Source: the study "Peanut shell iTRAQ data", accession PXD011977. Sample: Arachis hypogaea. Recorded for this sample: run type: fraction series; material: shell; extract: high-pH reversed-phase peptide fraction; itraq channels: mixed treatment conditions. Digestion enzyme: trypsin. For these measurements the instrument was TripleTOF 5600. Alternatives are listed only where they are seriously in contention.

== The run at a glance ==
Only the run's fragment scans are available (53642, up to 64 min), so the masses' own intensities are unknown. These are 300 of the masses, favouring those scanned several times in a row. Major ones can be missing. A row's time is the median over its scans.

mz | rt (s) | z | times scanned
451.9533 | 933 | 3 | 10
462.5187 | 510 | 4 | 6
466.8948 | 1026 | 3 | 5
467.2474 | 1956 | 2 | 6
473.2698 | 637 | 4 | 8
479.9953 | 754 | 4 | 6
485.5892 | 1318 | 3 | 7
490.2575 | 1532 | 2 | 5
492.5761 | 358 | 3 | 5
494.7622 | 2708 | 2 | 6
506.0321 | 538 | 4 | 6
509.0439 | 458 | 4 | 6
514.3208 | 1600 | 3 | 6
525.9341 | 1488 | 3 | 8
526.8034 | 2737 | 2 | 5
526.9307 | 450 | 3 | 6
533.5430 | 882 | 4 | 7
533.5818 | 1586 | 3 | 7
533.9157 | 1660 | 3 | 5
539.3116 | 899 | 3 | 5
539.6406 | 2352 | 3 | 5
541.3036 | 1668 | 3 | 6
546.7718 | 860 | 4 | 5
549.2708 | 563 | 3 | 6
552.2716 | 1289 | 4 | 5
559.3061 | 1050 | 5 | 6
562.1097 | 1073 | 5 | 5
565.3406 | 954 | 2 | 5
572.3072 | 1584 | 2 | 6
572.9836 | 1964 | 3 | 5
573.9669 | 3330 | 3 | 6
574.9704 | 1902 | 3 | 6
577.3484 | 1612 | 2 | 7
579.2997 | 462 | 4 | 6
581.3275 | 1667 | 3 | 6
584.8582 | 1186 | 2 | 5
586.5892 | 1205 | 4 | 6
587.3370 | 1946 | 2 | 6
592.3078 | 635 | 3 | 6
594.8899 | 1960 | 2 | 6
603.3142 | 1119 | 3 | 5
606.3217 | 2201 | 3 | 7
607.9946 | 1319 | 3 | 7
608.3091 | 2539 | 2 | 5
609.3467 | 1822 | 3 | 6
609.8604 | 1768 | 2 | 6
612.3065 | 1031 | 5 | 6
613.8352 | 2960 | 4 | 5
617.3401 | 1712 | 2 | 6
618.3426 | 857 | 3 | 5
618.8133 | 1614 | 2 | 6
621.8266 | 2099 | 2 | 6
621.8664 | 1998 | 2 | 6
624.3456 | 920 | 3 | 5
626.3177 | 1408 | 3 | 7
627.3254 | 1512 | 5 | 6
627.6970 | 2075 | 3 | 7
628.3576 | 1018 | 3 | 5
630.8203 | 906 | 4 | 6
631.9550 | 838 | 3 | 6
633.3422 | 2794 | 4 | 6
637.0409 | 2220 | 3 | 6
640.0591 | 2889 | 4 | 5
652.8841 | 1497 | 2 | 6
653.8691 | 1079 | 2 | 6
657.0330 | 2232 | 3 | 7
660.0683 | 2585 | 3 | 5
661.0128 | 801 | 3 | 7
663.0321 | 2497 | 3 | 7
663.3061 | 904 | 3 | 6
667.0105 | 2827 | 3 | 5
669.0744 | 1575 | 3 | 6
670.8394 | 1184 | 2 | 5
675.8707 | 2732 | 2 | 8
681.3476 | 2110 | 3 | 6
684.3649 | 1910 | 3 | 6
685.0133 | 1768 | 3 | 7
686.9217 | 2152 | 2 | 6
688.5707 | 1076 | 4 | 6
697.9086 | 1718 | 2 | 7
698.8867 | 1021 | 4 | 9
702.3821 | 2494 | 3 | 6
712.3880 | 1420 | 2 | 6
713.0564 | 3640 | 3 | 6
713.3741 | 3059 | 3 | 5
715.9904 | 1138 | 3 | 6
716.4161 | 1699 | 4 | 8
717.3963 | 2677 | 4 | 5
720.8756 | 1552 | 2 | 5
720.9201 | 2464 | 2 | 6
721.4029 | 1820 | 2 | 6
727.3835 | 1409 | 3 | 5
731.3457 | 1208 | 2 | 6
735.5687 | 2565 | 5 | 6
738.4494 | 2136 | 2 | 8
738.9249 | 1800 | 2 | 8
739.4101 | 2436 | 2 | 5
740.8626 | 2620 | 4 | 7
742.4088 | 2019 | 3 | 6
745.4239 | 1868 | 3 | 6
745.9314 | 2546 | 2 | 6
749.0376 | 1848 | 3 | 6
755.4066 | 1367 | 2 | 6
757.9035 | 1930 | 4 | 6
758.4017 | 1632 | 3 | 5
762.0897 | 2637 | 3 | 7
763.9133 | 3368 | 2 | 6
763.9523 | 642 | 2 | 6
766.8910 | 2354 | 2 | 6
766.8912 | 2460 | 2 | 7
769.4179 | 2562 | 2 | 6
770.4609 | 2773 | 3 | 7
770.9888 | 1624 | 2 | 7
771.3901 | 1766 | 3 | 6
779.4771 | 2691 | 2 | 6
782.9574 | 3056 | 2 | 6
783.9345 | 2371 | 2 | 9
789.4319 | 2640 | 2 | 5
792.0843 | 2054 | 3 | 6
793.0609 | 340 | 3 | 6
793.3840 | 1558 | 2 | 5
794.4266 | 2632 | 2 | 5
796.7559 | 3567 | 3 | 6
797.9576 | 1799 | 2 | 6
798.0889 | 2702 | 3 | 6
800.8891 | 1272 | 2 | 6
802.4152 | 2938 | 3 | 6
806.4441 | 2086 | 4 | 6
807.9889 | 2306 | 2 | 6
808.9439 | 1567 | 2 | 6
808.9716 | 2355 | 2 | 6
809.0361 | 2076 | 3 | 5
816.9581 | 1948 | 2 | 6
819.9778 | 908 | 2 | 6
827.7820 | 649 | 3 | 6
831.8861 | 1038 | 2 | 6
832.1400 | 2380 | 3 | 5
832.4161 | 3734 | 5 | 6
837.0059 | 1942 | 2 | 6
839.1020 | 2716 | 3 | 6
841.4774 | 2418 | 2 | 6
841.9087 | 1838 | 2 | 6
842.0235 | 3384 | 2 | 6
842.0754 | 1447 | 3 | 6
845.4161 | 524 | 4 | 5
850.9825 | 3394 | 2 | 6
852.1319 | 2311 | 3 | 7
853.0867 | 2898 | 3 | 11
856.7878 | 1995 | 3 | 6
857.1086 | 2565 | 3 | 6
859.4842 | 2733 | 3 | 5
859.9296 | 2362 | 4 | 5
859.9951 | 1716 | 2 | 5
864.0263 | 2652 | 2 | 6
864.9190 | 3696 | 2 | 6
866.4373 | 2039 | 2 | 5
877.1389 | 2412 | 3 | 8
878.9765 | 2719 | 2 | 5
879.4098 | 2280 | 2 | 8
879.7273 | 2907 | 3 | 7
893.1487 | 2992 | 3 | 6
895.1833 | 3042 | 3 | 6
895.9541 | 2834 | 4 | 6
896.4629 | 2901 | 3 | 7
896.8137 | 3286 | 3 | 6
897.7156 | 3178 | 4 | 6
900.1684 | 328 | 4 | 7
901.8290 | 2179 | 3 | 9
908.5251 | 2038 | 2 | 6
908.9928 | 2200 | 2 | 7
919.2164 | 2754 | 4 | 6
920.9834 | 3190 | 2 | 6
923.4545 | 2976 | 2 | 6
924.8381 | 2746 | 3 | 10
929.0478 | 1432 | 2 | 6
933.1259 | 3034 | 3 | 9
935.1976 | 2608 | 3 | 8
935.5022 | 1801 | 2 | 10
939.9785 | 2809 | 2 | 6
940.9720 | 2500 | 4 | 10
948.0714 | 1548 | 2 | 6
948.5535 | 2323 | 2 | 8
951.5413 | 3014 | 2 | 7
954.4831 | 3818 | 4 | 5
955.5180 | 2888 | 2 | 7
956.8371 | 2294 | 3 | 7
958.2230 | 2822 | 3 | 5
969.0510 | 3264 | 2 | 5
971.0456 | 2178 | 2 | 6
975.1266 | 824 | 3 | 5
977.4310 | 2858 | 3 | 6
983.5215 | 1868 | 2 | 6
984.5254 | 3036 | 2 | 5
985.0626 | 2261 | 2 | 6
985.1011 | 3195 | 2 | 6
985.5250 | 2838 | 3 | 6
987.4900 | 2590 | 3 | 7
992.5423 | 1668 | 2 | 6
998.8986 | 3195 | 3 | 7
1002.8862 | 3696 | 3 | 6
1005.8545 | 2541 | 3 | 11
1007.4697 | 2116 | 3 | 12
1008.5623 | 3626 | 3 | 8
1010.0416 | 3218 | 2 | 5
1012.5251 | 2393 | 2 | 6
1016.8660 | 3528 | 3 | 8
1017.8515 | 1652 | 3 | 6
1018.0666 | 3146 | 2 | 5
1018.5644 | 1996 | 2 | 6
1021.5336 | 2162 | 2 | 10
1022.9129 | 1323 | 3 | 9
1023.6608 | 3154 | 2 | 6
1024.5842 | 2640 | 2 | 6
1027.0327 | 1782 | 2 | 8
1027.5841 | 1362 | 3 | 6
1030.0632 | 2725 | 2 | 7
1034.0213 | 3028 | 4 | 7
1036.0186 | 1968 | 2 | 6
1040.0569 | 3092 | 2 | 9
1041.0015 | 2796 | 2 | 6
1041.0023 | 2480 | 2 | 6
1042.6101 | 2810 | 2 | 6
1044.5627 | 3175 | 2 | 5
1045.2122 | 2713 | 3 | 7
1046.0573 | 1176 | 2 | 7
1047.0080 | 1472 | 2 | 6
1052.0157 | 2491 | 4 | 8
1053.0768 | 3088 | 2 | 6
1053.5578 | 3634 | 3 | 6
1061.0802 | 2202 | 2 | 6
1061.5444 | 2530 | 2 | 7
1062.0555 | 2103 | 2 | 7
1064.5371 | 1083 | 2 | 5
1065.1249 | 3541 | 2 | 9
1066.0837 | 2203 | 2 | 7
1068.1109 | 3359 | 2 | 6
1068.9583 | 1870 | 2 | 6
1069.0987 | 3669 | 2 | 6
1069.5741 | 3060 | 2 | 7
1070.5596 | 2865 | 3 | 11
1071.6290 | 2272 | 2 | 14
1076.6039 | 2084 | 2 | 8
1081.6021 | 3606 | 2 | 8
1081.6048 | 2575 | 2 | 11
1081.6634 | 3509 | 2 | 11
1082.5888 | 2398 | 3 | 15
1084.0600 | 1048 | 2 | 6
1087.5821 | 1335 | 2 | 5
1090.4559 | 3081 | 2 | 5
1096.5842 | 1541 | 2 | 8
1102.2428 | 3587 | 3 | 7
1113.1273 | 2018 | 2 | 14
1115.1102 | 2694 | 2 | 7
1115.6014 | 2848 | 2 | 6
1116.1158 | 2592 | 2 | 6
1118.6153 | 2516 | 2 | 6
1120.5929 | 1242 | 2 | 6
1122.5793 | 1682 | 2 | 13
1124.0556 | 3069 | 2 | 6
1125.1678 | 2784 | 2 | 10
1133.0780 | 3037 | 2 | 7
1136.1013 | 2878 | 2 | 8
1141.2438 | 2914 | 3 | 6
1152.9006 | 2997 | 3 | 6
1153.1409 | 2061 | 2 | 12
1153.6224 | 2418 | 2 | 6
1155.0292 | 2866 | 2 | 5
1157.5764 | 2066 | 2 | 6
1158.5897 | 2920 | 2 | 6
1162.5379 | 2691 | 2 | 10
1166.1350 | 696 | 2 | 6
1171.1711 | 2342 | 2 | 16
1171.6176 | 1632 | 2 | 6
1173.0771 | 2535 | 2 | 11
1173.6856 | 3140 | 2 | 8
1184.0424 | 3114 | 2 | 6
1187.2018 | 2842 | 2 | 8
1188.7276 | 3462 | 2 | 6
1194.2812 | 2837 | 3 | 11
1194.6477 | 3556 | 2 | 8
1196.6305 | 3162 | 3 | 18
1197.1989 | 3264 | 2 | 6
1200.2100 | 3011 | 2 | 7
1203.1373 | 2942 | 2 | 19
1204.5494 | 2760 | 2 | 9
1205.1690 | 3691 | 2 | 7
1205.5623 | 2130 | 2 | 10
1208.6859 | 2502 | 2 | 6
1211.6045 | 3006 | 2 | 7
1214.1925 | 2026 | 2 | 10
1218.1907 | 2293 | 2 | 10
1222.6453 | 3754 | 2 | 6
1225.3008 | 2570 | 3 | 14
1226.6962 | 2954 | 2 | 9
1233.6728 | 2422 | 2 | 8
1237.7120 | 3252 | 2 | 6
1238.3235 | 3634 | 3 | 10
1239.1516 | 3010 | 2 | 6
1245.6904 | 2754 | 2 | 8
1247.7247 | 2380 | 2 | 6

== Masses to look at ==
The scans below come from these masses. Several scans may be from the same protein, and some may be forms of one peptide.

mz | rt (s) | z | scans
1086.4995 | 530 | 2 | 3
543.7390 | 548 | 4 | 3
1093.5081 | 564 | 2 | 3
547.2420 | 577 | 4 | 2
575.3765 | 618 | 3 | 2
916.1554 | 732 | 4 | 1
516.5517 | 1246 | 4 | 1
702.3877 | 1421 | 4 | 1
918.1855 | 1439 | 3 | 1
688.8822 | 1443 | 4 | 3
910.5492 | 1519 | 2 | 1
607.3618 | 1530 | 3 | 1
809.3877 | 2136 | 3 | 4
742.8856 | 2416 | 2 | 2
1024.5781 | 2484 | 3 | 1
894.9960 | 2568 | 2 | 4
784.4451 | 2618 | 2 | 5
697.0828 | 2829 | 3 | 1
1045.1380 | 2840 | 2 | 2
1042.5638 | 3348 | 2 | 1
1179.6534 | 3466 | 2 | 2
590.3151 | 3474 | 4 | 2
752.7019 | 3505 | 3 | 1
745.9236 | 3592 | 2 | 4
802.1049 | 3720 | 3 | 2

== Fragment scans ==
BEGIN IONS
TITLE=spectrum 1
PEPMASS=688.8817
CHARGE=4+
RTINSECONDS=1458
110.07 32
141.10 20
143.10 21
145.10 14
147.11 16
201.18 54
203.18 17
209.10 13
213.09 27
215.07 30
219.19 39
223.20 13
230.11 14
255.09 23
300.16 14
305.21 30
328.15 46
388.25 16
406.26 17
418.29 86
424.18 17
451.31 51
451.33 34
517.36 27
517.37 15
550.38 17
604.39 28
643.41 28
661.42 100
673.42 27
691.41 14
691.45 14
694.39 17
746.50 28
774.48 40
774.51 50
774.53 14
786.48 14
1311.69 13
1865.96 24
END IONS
Peptide: (+304.21)-LVSGLIPDAGTIHAHGEETVK(+304.21)
Conf.: 90%
Protein: Water stress and hypersensitive response domain-containing protein (Ahy_A07g031510, A0A445C427)
Peaks accounted for: y(1) (451.33), y(2) (550.38), y(9) (1311.69), y(15) (1865.96), b(1) (418.29), b(2) (517.36), b(3) (604.39), b(4) (661.42), b(5) (774.51), b(4)-H2O (643.41), a(5) (746.50), internal AGT (230.11), immonium H (110.07), whole tag (305.21)

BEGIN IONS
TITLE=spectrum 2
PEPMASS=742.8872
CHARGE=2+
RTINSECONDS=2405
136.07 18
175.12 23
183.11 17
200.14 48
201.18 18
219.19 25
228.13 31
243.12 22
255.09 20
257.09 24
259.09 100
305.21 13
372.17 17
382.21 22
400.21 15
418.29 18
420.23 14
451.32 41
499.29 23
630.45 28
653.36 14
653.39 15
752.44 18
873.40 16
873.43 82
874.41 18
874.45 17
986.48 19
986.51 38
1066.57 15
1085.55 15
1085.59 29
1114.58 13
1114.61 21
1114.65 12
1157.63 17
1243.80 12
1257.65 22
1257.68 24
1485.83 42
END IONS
Peptide: NITAVIPYFGYAR
Conf.: 70%
Protein: ribose-phosphate diphosphokinase (Ahy_A02g009996, A0A445EIR7), if the peptide is right
Peaks accounted for: y(1) (175.12), y(7) (873.43), y(8) (986.51), y(9) (1085.59), y(11) (1257.65), b(2) (228.13), b(4) (400.21), b(5) (499.29), b(4)-H2O (382.21), a(2) (200.14), immonium Y (136.07)

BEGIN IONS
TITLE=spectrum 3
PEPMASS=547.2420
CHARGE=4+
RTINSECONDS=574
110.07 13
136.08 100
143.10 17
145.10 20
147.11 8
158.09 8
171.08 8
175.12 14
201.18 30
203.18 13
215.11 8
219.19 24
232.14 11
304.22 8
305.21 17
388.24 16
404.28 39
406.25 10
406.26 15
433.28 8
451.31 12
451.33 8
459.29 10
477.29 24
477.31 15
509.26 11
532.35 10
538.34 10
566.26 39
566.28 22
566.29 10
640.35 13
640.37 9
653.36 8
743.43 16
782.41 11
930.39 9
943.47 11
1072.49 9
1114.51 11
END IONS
Peptide: (+304.21)-TAYSTDEPSSGGYGGGYGR
Conf.: 99%
Protein: Abscisic stress-ripening protein (Ahy_B09g099345, A0A444XUG3)
Peaks accounted for: y(1) (175.12), y(2) (232.14), y(6) (566.26), y(10) (930.39), y(12) (1114.51), b(1) (406.26), b(2) (477.31), b(3) (640.37), b(6) (943.47), y(1)-NH3 (158.09), y(2)-NH3 (215.11), b(2)-H2O (459.29), immonium Y (136.08), whole tag (305.21)

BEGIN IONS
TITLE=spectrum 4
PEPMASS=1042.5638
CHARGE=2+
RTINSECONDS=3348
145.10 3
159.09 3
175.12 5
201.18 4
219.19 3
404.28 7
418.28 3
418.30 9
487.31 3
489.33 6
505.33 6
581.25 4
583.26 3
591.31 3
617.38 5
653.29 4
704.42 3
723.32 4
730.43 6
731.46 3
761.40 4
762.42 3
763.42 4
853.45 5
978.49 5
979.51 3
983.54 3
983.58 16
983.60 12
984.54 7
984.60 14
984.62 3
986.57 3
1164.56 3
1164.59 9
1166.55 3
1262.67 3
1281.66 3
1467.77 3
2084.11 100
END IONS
Peptide: (+304.21)-LAQSVAELDEVVSTYR
Conf.: 90%
Protein: Prokaryotic-type class I peptide chain release factors domain-containing protein (Ahy_B06g080516, A0A444YIB1)
Peaks accounted for: y(1) (175.12), y(7) (853.45), b(1) (418.30), b(2) (489.33), b(3) (617.38), b(4) (704.42), parent (2084.11)

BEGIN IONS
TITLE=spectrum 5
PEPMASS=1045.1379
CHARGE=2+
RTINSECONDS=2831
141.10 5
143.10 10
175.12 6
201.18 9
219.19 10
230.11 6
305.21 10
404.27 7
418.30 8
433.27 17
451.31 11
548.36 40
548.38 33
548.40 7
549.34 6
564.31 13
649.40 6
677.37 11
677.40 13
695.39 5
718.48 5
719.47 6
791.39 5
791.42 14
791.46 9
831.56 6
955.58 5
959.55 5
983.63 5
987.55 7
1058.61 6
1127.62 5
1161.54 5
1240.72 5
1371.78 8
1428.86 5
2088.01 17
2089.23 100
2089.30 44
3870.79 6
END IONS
Peptide: (+304.21)-QMINPVASILGIPK(+304.21)
Conf.: 99%
Protein: phosphoserine phosphatase (Ahy_B10g105265, A0A444X7N1)
Peaks accounted for: y(2) (548.38), y(4) (718.48), y(5) (831.56), b(1) (433.27), b(2) (564.31), b(3) (677.40), b(4) (791.42), b(6) (987.55), b(7) (1058.61), b(10) (1371.78), b(8)-H2O (1127.62), b(9)-H2O (1240.72), a(3) (649.40), whole tag (305.21)

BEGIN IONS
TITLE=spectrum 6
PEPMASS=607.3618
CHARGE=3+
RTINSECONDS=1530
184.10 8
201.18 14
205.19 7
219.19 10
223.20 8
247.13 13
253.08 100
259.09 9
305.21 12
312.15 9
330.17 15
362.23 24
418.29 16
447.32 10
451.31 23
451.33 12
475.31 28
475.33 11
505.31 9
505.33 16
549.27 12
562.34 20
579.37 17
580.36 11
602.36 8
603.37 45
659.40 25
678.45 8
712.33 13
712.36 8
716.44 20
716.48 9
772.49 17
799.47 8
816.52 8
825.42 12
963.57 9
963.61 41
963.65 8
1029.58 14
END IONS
Peptide: (+304.21)-LSPGIQELVQK(+304.21)
Conf.: 99%
Protein: phosphoserine phosphatase (Ahy_B10g105265, A0A444X7N1)
Peaks accounted for: y(1) (451.33), y(2) (579.37), y(3) (678.45), b(1) (418.29), b(2) (505.33), b(4) (659.40), b(5) (772.49), b(7) (1029.58), y(2)-NH3 (562.34), whole tag (305.21)

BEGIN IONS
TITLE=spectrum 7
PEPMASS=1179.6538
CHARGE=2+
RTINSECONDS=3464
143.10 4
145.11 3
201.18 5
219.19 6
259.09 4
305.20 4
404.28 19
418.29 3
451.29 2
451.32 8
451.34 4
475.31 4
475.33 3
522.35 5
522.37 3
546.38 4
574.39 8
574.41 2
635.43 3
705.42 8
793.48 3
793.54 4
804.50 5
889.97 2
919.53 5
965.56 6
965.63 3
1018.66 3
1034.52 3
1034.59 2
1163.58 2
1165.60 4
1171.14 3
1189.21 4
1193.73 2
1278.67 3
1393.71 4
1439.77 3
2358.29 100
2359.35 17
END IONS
Peptide: (+304.21)-VAVMVDDMIDTAGTIAK(+304.21)
Conf.: 99%
Protein: ribose-phosphate diphosphokinase (Ahy_A02g009996, A0A445EIR7)
Peaks accounted for: y(1) (451.32), y(2) (522.35), y(3) (635.43), y(11) (1439.77), b(1) (404.28), b(2) (475.33), b(3) (574.39), b(4) (705.42), b(5) (804.50), b(6) (919.53), b(8) (1165.60), b(9) (1278.67), b(10) (1393.71), a(3) (546.38), parent-NH3^2 (1171.14), parent (2358.29)

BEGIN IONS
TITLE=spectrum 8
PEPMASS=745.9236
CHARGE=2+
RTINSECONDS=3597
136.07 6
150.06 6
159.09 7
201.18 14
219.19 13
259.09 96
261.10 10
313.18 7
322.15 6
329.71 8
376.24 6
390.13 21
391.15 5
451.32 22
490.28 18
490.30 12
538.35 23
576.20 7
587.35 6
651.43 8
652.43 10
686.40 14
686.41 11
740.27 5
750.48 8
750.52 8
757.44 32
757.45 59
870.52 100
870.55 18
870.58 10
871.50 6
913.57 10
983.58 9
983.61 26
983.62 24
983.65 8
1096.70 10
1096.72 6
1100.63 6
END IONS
Peptide: (+304.21)-ANPVALLLSSAM
Conf.: 99%
Protein: Isopropylmalate dehydrogenase-like domain-containing protein (Ahy_Scaffold1g107188, A0A444WUX6)
Peaks accounted for: y(1) (150.06), b(2) (490.30), b(3) (587.35), b(4) (686.41), b(5) (757.45), b(6) (870.52), b(7) (983.62), b(8) (1096.70)

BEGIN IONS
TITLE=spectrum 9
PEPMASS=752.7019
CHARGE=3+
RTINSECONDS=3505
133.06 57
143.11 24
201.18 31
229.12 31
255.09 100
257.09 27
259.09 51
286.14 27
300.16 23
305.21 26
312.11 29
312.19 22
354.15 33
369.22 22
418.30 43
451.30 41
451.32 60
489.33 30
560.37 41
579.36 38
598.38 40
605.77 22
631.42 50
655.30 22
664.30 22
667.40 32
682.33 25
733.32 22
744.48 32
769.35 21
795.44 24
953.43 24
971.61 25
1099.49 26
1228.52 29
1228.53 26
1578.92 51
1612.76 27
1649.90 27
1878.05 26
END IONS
Peptide: THDLGGTSTTQEVVDAVLDALN
Conf.: 90%
Protein: Isopropylmalate dehydrogenase-like domain-containing protein (Ahy_Scaffold1g107188, A0A444WUX6)
Peaks accounted for: y(1) (133.06), b(3) (354.15), b(7) (682.33), b(8) (769.35), b(11) (1099.49), b(12) (1228.53), b(13)^2 (664.30), b(16) (1612.76), y(2)-NH3 (229.12), b(10)-H2O (953.43), b(12)-H2O^2 (605.77), b(13)-H2O^2 (655.30), internal DLG (286.14)

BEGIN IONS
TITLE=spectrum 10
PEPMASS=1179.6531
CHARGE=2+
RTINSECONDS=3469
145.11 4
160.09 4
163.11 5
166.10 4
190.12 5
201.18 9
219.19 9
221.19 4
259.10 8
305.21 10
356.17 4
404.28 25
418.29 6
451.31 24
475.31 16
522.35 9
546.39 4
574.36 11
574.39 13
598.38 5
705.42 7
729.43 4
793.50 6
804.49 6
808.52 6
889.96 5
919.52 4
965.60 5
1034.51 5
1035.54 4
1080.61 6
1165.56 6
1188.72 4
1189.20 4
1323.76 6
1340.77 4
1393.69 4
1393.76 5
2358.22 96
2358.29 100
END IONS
Same precursor as scan 7 and at about the same time. The peaks in common include that scan's b(2), b(3), b(4), b(5), b(6), b(10), y(1) and y(2).
Peptide: (+304.21)-VAVMVDDMIDTAGTIAK(+304.21)
Conf.: 99%
Protein: ribose-phosphate diphosphokinase (Ahy_A02g009996, A0A445EIR7)
Peaks accounted for: y(1) (451.31), y(2) (522.35), y(5) (793.50), y(7) (965.60), y(8) (1080.61), b(1) (404.28), b(2) (475.31), b(3) (574.39), b(4) (705.42), b(5) (804.49), b(6) (919.52), b(10) (1393.69), a(3) (546.39)

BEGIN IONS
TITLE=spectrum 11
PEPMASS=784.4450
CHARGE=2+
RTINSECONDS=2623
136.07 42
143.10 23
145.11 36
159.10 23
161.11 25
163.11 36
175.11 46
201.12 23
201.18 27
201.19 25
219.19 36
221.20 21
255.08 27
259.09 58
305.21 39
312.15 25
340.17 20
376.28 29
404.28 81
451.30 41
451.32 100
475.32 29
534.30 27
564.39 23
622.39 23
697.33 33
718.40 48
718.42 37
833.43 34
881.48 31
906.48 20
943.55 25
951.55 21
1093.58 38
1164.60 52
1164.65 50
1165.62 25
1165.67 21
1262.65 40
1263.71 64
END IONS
Peptide: (+304.21)-VAFIDTVETLR
Conf.: 99%
Protein: 1,3-beta-glucan synthase (Ahy_B09g099481, A0A444XUU4)
Peaks accounted for: y(6) (718.40), y(7) (833.43), y(9) (1093.58), y(10) (1164.65), b(1) (404.28), b(2) (475.32), b(3) (622.39), b(6) (951.55), whole tag (305.21)

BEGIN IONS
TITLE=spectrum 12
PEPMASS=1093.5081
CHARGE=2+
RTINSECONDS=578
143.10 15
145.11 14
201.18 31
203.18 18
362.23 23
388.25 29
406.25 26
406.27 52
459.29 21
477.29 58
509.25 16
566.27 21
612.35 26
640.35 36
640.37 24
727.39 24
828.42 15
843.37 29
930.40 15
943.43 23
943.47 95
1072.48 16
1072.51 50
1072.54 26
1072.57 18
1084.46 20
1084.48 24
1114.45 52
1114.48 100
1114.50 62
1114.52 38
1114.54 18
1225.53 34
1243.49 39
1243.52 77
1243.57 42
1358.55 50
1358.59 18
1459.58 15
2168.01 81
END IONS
Same neutral mass as scan 3, at another charge and at about the same time. Recurring here: that scan's b(3), b(6), y(6), y(10) and y(12).
Peptide: (+304.21)-TAYSTDEPSSGGYGGGYGR
Conf.: 99%
Protein: Abscisic stress-ripening protein (Ahy_B09g099345, A0A444XUG3)
Peaks accounted for: y(5) (509.25), y(6) (566.27), y(9) (843.37), y(10) (930.40), y(12) (1114.48), y(13) (1243.52), y(14) (1358.55), b(3) (640.37), b(4) (727.39), b(6) (943.47), b(7) (1072.51), y(13)-H2O (1225.53), b(2)-H2O (459.29), a(3) (612.35), parent-H2O^2 (1084.48)

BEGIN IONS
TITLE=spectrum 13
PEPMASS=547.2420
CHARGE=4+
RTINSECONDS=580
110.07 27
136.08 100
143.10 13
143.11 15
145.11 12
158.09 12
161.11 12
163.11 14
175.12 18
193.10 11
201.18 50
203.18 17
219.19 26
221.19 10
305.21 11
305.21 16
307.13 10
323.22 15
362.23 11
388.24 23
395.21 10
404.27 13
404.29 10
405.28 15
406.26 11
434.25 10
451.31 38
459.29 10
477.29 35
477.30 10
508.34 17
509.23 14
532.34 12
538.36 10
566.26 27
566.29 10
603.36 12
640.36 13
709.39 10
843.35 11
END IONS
The same precursor as scan 3 and at about the same time. Shared peaks include scan 3's b(1), b(2), b(3), y(1) and y(6).
Peptide: (+304.21)-TAYSTDEPSSGGYGGGYGR
Conf.: 90%
Protein: Abscisic stress-ripening protein (Ahy_B09g099345, A0A444XUG3)
Peaks accounted for: y(1) (175.12), y(6) (566.26), y(11)^2 (509.23), b(1) (406.26), b(2) (477.30), b(3) (640.36), y(1)-NH3 (158.09), b(2)-H2O (459.29), b(4)-H2O (709.39), immonium Y (136.08)

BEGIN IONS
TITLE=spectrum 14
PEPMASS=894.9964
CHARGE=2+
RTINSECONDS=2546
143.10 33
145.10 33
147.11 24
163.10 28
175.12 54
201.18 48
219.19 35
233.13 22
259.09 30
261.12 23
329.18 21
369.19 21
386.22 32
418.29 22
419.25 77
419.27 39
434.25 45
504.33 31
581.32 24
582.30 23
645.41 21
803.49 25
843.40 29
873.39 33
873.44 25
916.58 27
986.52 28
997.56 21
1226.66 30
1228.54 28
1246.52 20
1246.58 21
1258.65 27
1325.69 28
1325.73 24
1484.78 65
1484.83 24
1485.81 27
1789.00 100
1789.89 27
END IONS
Peptide: (+304.21)-NITAVIPYFGYAR
Conf.: 90%
Protein: ribose-phosphate diphosphokinase (Ahy_A02g009996, A0A445EIR7)
Peaks accounted for: y(1) (175.12), y(7) (873.44), y(8) (986.52), b(1) (419.25), b(5) (803.49), b(6) (916.58), a(2) (504.33), parent (1789.00)

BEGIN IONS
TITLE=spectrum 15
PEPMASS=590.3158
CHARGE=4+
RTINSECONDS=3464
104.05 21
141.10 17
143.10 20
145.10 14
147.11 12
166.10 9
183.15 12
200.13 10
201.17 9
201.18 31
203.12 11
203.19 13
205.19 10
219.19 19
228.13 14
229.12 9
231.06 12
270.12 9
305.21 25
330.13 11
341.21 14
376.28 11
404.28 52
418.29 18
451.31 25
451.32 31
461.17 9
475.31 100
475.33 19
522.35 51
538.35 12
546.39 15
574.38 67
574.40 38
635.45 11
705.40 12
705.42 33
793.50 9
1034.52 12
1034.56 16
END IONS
The same neutral mass as scan 10, in a different charge state and at about the same time. Recurring here: scan 10's b(1), b(2), b(3), b(4), y(1), y(2) and y(5).
Peptide: (+304.21)-VAVMVDDMIDTAGTIAK(+304.21)
Conf.: 99%
Protein: ribose-phosphate diphosphokinase (Ahy_A02g009996, A0A445EIR7)
Peaks accounted for: y(1) (451.32), y(2) (522.35), y(3) (635.45), y(5) (793.50), b(1) (404.28), b(2) (475.31), b(3) (574.38), b(4) (705.42), b(7) (1034.56), a(1) (376.28), a(3) (546.39), internal VDD (330.13), immonium M (104.05), whole tag (305.21)

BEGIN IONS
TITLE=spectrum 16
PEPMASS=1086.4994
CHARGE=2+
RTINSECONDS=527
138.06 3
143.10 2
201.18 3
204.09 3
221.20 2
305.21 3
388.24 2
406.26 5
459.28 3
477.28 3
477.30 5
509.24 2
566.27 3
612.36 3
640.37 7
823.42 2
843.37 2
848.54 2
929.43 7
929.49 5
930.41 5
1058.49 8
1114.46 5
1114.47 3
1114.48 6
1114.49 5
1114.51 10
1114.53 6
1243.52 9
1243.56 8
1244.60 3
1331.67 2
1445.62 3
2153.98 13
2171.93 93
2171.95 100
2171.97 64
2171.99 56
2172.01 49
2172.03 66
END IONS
Peptide: (+304.21)-TAYSSDEPSSGGYGGGYGR
Conf.: 90%
Protein: a variant or close relative of Abscisic stress-ripening protein (Ahy_B09g099345, A0A444XUG3)
Peaks accounted for: y(5) (509.24), y(6) (566.27), y(9) (843.37), y(10) (930.41), y(12) (1114.49), y(13) (1243.52), b(1) (406.26), b(2) (477.30), b(3) (640.37), b(7) (1058.49), b(2)-H2O (459.28), a(3) (612.36), parent (2171.97)

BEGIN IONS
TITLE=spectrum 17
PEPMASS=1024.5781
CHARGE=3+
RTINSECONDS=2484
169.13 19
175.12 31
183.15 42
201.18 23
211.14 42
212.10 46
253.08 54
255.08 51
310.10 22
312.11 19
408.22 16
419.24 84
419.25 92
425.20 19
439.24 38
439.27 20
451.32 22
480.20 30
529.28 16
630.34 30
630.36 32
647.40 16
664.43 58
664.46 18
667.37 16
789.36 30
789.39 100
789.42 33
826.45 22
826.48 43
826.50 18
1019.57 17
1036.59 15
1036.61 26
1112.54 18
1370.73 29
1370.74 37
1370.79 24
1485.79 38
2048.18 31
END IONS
Peptide: (+304.21)-NPNPVPIPLIDINYLVESDGRK(+304.21)
Conf.: 90%
Protein: Water stress and hypersensitive response domain-containing protein (Ahy_A07g031510, A0A445C427)
Peaks accounted for: y(1) (451.32), y(3) (664.43), y(9) (1370.74), b(1) (419.25), b(3) (630.36), b(5) (826.48), b(7) (1036.61), b(7)-NH3 (1019.57)

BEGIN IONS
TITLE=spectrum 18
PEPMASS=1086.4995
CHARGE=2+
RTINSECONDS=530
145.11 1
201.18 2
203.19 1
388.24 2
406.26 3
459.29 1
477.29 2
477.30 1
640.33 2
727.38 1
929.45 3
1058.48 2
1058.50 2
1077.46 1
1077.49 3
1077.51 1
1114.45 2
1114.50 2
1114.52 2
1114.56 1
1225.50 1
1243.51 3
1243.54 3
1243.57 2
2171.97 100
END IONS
Same precursor as scan 16 and at about the same time. Shared peaks include that scan's b(1), b(2), b(7), y(12) and y(13).
Peptide: (+304.21)-TAYSSDEPSSGGYGGGYGR
Conf.: 90%
Protein: a variant or close relative of Abscisic stress-ripening protein (Ahy_B09g099345, A0A444XUG3)
Peaks accounted for: y(12) (1114.50), y(13) (1243.54), b(1) (406.26), b(2) (477.30), b(6) (929.45), b(7) (1058.50), b(2)-H2O (459.29), parent-H2O^2 (1077.49)

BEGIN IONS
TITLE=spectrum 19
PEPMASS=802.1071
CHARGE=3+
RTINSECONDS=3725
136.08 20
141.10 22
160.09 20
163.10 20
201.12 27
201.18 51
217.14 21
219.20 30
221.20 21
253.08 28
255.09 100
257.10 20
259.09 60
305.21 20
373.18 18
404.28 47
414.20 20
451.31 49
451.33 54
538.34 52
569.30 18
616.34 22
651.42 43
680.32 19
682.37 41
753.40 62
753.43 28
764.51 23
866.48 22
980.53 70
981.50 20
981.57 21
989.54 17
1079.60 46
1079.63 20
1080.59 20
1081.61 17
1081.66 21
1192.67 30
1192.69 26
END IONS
Peptide: (+304.21)-VYDALNVLMAMDIISK(+304.21)
Conf.: 99%
Protein: Transcription factor-like protein DPB (Ahy_B03g067608, A0A445A7A8)
Peaks accounted for: y(4) (764.51), y(7) (1081.61), b(1) (404.28), b(3) (682.37), b(4) (753.40), b(5) (866.48), b(6) (980.53), b(7) (1079.60), b(8) (1192.69), immonium Y (136.08)

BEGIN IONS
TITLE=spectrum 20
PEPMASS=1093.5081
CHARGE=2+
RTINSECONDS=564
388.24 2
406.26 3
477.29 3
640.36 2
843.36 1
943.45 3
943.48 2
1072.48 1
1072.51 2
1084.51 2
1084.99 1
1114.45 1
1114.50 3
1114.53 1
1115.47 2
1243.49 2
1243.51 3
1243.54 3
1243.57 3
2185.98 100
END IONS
The same precursor as scan 12 and at about the same time. The peaks in common include scan 12's b(3), b(6), b(7), y(9), y(12) and y(13).
Peptide: (+304.21)-TAYSTDEPSSGGYGGGYGR
Conf.: 90%
Protein: Abscisic stress-ripening protein (Ahy_B09g099345, A0A444XUG3)
Peaks accounted for: y(9) (843.36), y(12) (1114.50), y(13) (1243.54), b(1) (406.26), b(2) (477.29), b(3) (640.36), b(6) (943.48), b(7) (1072.51), parent-H2O^2 (1084.51), parent-NH3^2 (1084.99), parent (2185.98)

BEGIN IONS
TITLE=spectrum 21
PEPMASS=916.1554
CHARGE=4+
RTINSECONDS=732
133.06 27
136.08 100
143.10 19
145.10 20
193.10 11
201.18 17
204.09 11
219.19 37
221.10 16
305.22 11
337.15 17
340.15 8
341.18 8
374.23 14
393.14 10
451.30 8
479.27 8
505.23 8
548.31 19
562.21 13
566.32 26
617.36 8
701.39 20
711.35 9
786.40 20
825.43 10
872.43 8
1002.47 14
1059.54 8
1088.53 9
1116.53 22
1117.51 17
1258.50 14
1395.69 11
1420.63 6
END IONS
Peptide: (+304.21)-SSSYGESGGYGDQGGYDK(+304.21)PSGGGGYGESGGYN
Conf.: 60%
Protein: Abscisic stress-ripening protein (Ahy_B09g099345, A0A444XUG3), if the peptide is right
Peaks accounted for: y(1) (133.06), y(14) (1258.50), b(2) (479.27), b(3) (566.32), b(5) (786.40), b(7) (1002.47), b(9) (1116.53), y(4)-NH3 (393.14), b(3)-H2O (548.31), b(4)-H2O (711.35), immonium Y (136.08)

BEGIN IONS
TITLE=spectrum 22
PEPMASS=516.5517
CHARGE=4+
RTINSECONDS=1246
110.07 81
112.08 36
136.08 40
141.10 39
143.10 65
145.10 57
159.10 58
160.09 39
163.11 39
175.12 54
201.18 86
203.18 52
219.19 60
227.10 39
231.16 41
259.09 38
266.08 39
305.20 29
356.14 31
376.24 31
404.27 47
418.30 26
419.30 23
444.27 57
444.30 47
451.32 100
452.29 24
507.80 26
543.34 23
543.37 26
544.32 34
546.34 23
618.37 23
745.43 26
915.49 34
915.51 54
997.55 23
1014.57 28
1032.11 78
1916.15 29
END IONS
Peptide: (+304.21)-RVPEEVLESIRK(+304.21)
Conf.: 90%
Protein: a variant or close relative of Isopropylmalate dehydrogenase-like domain-containing protein (Ahy_Scaffold1g107188, A0A444WUX6)
Peaks accounted for: y(1) (451.32), y(4)^2 (404.27), b(1)^2 (231.16), b(5) (915.51), b(6) (1014.57), b(6)^2 (507.80), b(2)-NH3 (543.34), b(6)-NH3 (997.55), parent^2 (1032.11), immonium R-NH3 (112.08)

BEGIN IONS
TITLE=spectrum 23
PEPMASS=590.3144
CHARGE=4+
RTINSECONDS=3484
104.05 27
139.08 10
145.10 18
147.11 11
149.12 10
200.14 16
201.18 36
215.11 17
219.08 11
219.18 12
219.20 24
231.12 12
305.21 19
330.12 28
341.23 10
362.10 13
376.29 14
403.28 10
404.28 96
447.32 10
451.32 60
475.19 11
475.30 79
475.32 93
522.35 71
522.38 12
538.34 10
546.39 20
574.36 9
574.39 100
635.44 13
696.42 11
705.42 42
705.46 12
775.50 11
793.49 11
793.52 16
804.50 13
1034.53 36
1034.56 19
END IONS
Same precursor as scan 15 and at about the same time. Shared peaks include scan 15's b(1), b(2), b(3), b(4), b(7), y(1), y(2) and y(3).
Peptide: (+304.21)-VAVMVDDMIDTAGTIAK(+304.21)
Conf.: 99%
Protein: ribose-phosphate diphosphokinase (Ahy_A02g009996, A0A445EIR7)
Peaks accounted for: y(1) (451.32), y(2) (522.35), y(3) (635.44), y(5) (793.52), b(1) (404.28), b(2) (475.32), b(3) (574.39), b(4) (705.42), b(5) (804.50), b(7) (1034.56), y(5)-H2O (775.50), a(1) (376.29), a(2) (447.32), a(3) (546.39), internal DDM (362.10), internal DDMI (475.19), immonium M (104.05), whole tag (305.21)

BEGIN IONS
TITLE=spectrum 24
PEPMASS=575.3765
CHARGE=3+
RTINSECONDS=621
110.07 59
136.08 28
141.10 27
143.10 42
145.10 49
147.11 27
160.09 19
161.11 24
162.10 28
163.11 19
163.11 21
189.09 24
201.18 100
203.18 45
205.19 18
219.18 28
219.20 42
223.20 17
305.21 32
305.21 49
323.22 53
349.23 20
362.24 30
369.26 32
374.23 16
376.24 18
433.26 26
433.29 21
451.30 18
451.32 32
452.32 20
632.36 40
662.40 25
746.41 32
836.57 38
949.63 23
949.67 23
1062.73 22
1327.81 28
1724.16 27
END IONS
Peptide: (+304.21)-K(+304.21)VIIPNK(+304.21)
Conf.: 90%
Protein: Serine aminopeptidase S33 domain-containing protein (Ahy_B01g054973, A0A445AUM7)
Peaks accounted for: y(1) (451.32), y(3) (662.40), b(1)^2 (369.26), b(2) (836.57), b(3) (949.67), b(4) (1062.73), whole tag (305.21)

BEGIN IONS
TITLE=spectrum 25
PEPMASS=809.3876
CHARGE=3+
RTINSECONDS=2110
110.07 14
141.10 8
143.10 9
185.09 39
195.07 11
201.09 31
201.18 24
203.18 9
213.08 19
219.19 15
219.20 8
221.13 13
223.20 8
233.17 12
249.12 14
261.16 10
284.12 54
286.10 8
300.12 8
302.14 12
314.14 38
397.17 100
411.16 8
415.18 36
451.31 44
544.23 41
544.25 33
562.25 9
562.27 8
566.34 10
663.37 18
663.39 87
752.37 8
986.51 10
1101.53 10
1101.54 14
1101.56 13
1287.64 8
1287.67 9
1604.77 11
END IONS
Peptide: none found

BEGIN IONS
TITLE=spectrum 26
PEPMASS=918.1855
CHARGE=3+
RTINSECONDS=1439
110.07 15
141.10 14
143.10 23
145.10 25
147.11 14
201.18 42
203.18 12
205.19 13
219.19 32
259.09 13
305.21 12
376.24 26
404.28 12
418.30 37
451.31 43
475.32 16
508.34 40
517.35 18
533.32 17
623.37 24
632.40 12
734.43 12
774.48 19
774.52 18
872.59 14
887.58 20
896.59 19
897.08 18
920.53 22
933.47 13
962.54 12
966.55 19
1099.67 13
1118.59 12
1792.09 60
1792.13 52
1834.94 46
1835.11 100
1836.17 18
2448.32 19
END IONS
The same neutral mass as scan 1, in a different charge state and at about the same time. The peaks in common include that scan's b(1), b(2), b(5) and y(1).
Peptide: (+304.21)-LVSGLIPDAGTIHAHGEETVK(+304.21)
Conf.: 90%
Protein: Water stress and hypersensitive response domain-containing protein (Ahy_A07g031510, A0A445C427)
Peaks accounted for: y(1) (451.31), y(6) (966.55), y(15)^2 (933.47), y(19)^2 (1118.59), b(1) (418.30), b(2) (517.35), b(5) (774.52), b(6) (887.58), b(8) (1099.67), immonium H (110.07), whole tag (305.21)

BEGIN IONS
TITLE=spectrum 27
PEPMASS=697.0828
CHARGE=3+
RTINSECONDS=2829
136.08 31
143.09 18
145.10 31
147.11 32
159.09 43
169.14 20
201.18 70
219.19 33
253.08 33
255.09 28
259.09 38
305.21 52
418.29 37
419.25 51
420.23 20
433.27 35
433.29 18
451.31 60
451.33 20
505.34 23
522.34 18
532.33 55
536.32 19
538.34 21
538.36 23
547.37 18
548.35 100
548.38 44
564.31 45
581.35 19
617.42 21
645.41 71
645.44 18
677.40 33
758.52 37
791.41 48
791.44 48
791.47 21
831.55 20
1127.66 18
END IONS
Same neutral mass as scan 5, at another charge and at about the same time. Recurring here: that scan's b(1), b(2), b(3), b(4) and y(5).
Peptide: (+304.21)-QMINPVASILGIPK(+304.21)
Conf.: 90%
Protein: phosphoserine phosphatase (Ahy_B10g105265, A0A444X7N1)
Peaks accounted for: y(1) (451.31), y(5) (831.55), b(1) (433.27), b(2) (564.31), b(3) (677.40), b(4) (791.44), a(2) (536.32)

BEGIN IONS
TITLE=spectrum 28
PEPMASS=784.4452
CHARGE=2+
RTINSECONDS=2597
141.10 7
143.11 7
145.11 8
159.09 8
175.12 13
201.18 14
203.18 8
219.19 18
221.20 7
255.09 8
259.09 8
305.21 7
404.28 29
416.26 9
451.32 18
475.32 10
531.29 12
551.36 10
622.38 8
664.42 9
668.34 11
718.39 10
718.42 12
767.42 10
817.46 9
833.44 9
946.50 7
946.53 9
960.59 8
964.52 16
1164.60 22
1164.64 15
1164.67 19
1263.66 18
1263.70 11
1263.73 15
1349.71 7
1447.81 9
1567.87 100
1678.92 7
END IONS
Same precursor as scan 11 and at about the same time. Shared peaks include that scan's b(1), b(2), b(3), y(6), y(7) and y(10).
Peptide: (+304.21)-VAFIDTVETLR
Conf.: 99%
Protein: 1,3-beta-glucan synthase (Ahy_B09g099481, A0A444XUU4)
Peaks accounted for: y(1) (175.12), y(6) (718.42), y(7) (833.44), y(8) (946.53), y(10) (1164.64), b(1) (404.28), b(2) (475.32), b(3) (622.38)

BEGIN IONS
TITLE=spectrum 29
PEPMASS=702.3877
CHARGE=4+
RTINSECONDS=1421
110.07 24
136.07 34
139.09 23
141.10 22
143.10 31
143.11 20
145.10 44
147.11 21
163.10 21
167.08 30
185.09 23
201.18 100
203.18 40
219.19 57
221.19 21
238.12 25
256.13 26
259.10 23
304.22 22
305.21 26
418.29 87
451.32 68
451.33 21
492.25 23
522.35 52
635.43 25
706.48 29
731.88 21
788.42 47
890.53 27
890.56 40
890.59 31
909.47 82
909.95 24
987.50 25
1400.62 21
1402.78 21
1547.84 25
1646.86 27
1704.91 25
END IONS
Peptide: (+304.21)-IGDDAYGRPVGGIAGNVPSALAK(+304.21)
Conf.: 90%
Protein: 1,3-beta-glucan synthase (Ahy_B09g099481, A0A444XUU4)
Peaks accounted for: y(1) (451.32), y(2) (522.35), y(4) (706.48), y(6) (890.56), b(1) (418.29), b(12)^2 (731.88), b(13)^2 (788.42), b(14) (1646.86), b(16)^2 (909.47), internal PSA-H2O (238.12), internal PSA (256.13), immonium Y (136.07)

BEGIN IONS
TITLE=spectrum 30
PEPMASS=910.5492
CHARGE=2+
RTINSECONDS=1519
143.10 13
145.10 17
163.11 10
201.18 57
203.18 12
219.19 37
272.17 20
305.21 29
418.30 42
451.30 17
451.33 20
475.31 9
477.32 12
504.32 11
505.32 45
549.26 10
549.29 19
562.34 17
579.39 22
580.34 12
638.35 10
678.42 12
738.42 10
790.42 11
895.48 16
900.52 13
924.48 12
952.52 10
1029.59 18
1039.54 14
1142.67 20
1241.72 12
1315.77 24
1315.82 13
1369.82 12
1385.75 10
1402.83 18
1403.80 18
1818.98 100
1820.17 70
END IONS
Peptide: (+304.21)-LSPGIQELVQK(+304.21)
Conf.: 98%
Protein: phosphoserine phosphatase (Ahy_B10g105265, A0A444X7N1)
Peaks accounted for: y(9) (1315.77), y(10) (1402.83), b(1) (418.30), b(7) (1029.59), b(8) (1142.67), b(10) (1369.82), y(2)-NH3 (562.34)

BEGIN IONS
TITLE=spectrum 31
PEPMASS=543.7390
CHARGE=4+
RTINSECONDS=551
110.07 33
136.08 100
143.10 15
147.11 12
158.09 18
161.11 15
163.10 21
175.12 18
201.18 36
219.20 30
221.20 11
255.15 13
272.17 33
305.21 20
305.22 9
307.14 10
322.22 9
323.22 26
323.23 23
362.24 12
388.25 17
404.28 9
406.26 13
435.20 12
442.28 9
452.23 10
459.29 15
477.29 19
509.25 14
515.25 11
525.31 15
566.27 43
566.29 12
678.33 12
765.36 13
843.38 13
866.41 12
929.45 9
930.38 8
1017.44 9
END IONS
The same neutral mass as scan 16, in a different charge state and at about the same time. Shared peaks include scan 16's b(1), b(2), y(5), y(6) and y(9).
Peptide: (+304.21)-TAYSSDEPSSGGYGGGYGR
Conf.: 99%
Protein: a variant or close relative of Abscisic stress-ripening protein (Ahy_B09g099345, A0A444XUG3)
Peaks accounted for: y(1) (175.12), y(4) (452.23), y(5) (509.25), y(6) (566.27), y(9) (843.38), y(11) (1017.44), b(1) (406.26), b(2) (477.29), b(6) (929.45), y(1)-NH3 (158.09), y(4)-NH3 (435.20), b(2)-H2O (459.29), immonium Y (136.08), whole tag (305.21)

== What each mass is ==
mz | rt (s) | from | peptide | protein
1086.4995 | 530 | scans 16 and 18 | (+304.21)-TAYSSDEPSSGGYGGGYGR | a variant or close relative of Abscisic stress-ripening protein (A0A444XUG3)
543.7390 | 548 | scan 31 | (+304.21)-TAYSSDEPSSGGYGGGYGR | a variant or close relative of Abscisic stress-ripening protein (A0A444XUG3)
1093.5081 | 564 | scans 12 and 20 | (+304.21)-TAYSTDEPSSGGYGGGYGR | Abscisic stress-ripening protein (A0A444XUG3)
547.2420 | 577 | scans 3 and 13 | (+304.21)-TAYSTDEPSSGGYGGGYGR | Abscisic stress-ripening protein (A0A444XUG3)
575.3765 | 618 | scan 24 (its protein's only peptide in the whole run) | (+304.21)-K(+304.21)VIIPNK(+304.21) | Serine aminopeptidase S33 domain-containing protein (A0A445AUM7) (rests on one peptide)
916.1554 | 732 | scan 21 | (+304.21)-SSSYGESGGYGDQGGYDK(+304.21)PSGGGGYGESGGYN (uncertain) | Abscisic stress-ripening protein (A0A444XUG3), if the peptide is right
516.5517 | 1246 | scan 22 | (+304.21)-RVPEEVLESIRK(+304.21) | a variant or close relative of Isopropylmalate dehydrogenase-like domain-containing protein (A0A444WUX6)
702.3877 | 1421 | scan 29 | (+304.21)-IGDDAYGRPVGGIAGNVPSALAK(+304.21) | 1,3-beta-glucan synthase (A0A444XUU4)
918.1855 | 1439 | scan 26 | (+304.21)-LVSGLIPDAGTIHAHGEETVK(+304.21) | Water stress and hypersensitive response domain-containing protein (A0A445C427)
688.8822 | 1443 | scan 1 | (+304.21)-LVSGLIPDAGTIHAHGEETVK(+304.21) | Water stress and hypersensitive response domain-containing protein (A0A445C427)
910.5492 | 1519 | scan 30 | (+304.21)-LSPGIQELVQK(+304.21) | phosphoserine phosphatase (A0A444X7N1)
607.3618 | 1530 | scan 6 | (+304.21)-LSPGIQELVQK(+304.21) | phosphoserine phosphatase (A0A444X7N1)
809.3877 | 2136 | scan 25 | unknown | -
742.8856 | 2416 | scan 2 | NITAVIPYFGYAR (uncertain) | ribose-phosphate diphosphokinase (A0A445EIR7), if the peptide is right
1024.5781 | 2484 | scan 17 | (+304.21)-NPNPVPIPLIDINYLVESDGRK(+304.21) | Water stress and hypersensitive response domain-containing protein (A0A445C427)
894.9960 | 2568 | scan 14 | (+304.21)-NITAVIPYFGYAR | ribose-phosphate diphosphokinase (A0A445EIR7)
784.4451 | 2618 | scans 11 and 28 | (+304.21)-VAFIDTVETLR | 1,3-beta-glucan synthase (A0A444XUU4)
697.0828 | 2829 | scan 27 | (+304.21)-QMINPVASILGIPK(+304.21) | phosphoserine phosphatase (A0A444X7N1)
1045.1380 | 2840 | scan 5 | (+304.21)-QMINPVASILGIPK(+304.21) | phosphoserine phosphatase (A0A444X7N1)
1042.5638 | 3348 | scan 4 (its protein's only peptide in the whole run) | (+304.21)-LAQSVAELDEVVSTYR | Prokaryotic-type class I peptide chain release factors domain-containing protein (A0A444YIB1) (rests on one peptide)
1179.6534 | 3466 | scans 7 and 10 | (+304.21)-VAVMVDDMIDTAGTIAK(+304.21) | ribose-phosphate diphosphokinase (A0A445EIR7)
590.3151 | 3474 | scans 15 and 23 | (+304.21)-VAVMVDDMIDTAGTIAK(+304.21) | ribose-phosphate diphosphokinase (A0A445EIR7)
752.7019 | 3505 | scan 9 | THDLGGTSTTQEVVDAVLDALN | Isopropylmalate dehydrogenase-like domain-containing protein (A0A444WUX6)
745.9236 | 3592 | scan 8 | (+304.21)-ANPVALLLSSAM | Isopropylmalate dehydrogenase-like domain-containing protein (A0A444WUX6)
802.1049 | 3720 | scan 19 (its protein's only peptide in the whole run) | (+304.21)-VYDALNVLMAMDIISK(+304.21) | Transcription factor-like protein DPB (A0A445A7A8) (rests on one peptide)

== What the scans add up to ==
- Scans 1, 17 and 26: 2 peptides of Water stress and hypersensitive response domain-containing protein (Ahy_A07g031510, A0A445C427). These scans cover residues 83-125 of its 324 residues.
- Scans 3, 12, 13, 16, 18, 20 and 31: 2 peptides of Abscisic stress-ripening protein (Ahy_B09g099345, A0A444XUG3) or of its close relatives. Scan 21 may belong here too.
- Scans 5, 6, 27 and 30: 2 peptides of phosphoserine phosphatase (Ahy_B10g105265, A0A444X7N1). These scans cover residues 192-202 and 219-232 of its 331 residues.
- Scans 7, 10, 14, 15 and 23: 2 peptides of ribose-phosphate diphosphokinase (Ahy_A02g009996, A0A445EIR7). These scans cover residues 171-183 and 303-319 of its 407 residues. Scan 2 may belong here too.
- Scans 8, 9 and 22: 3 peptides of Isopropylmalate dehydrogenase-like domain-containing protein (Ahy_Scaffold1g107188, A0A444WUX6) or of its close relatives.
- Scans 11, 28 and 29: 2 peptides of 1,3-beta-glucan synthase (Ahy_B09g099481, A0A444XUU4). These scans cover residues 21-43 and 1230-1240 of its 1903 residues.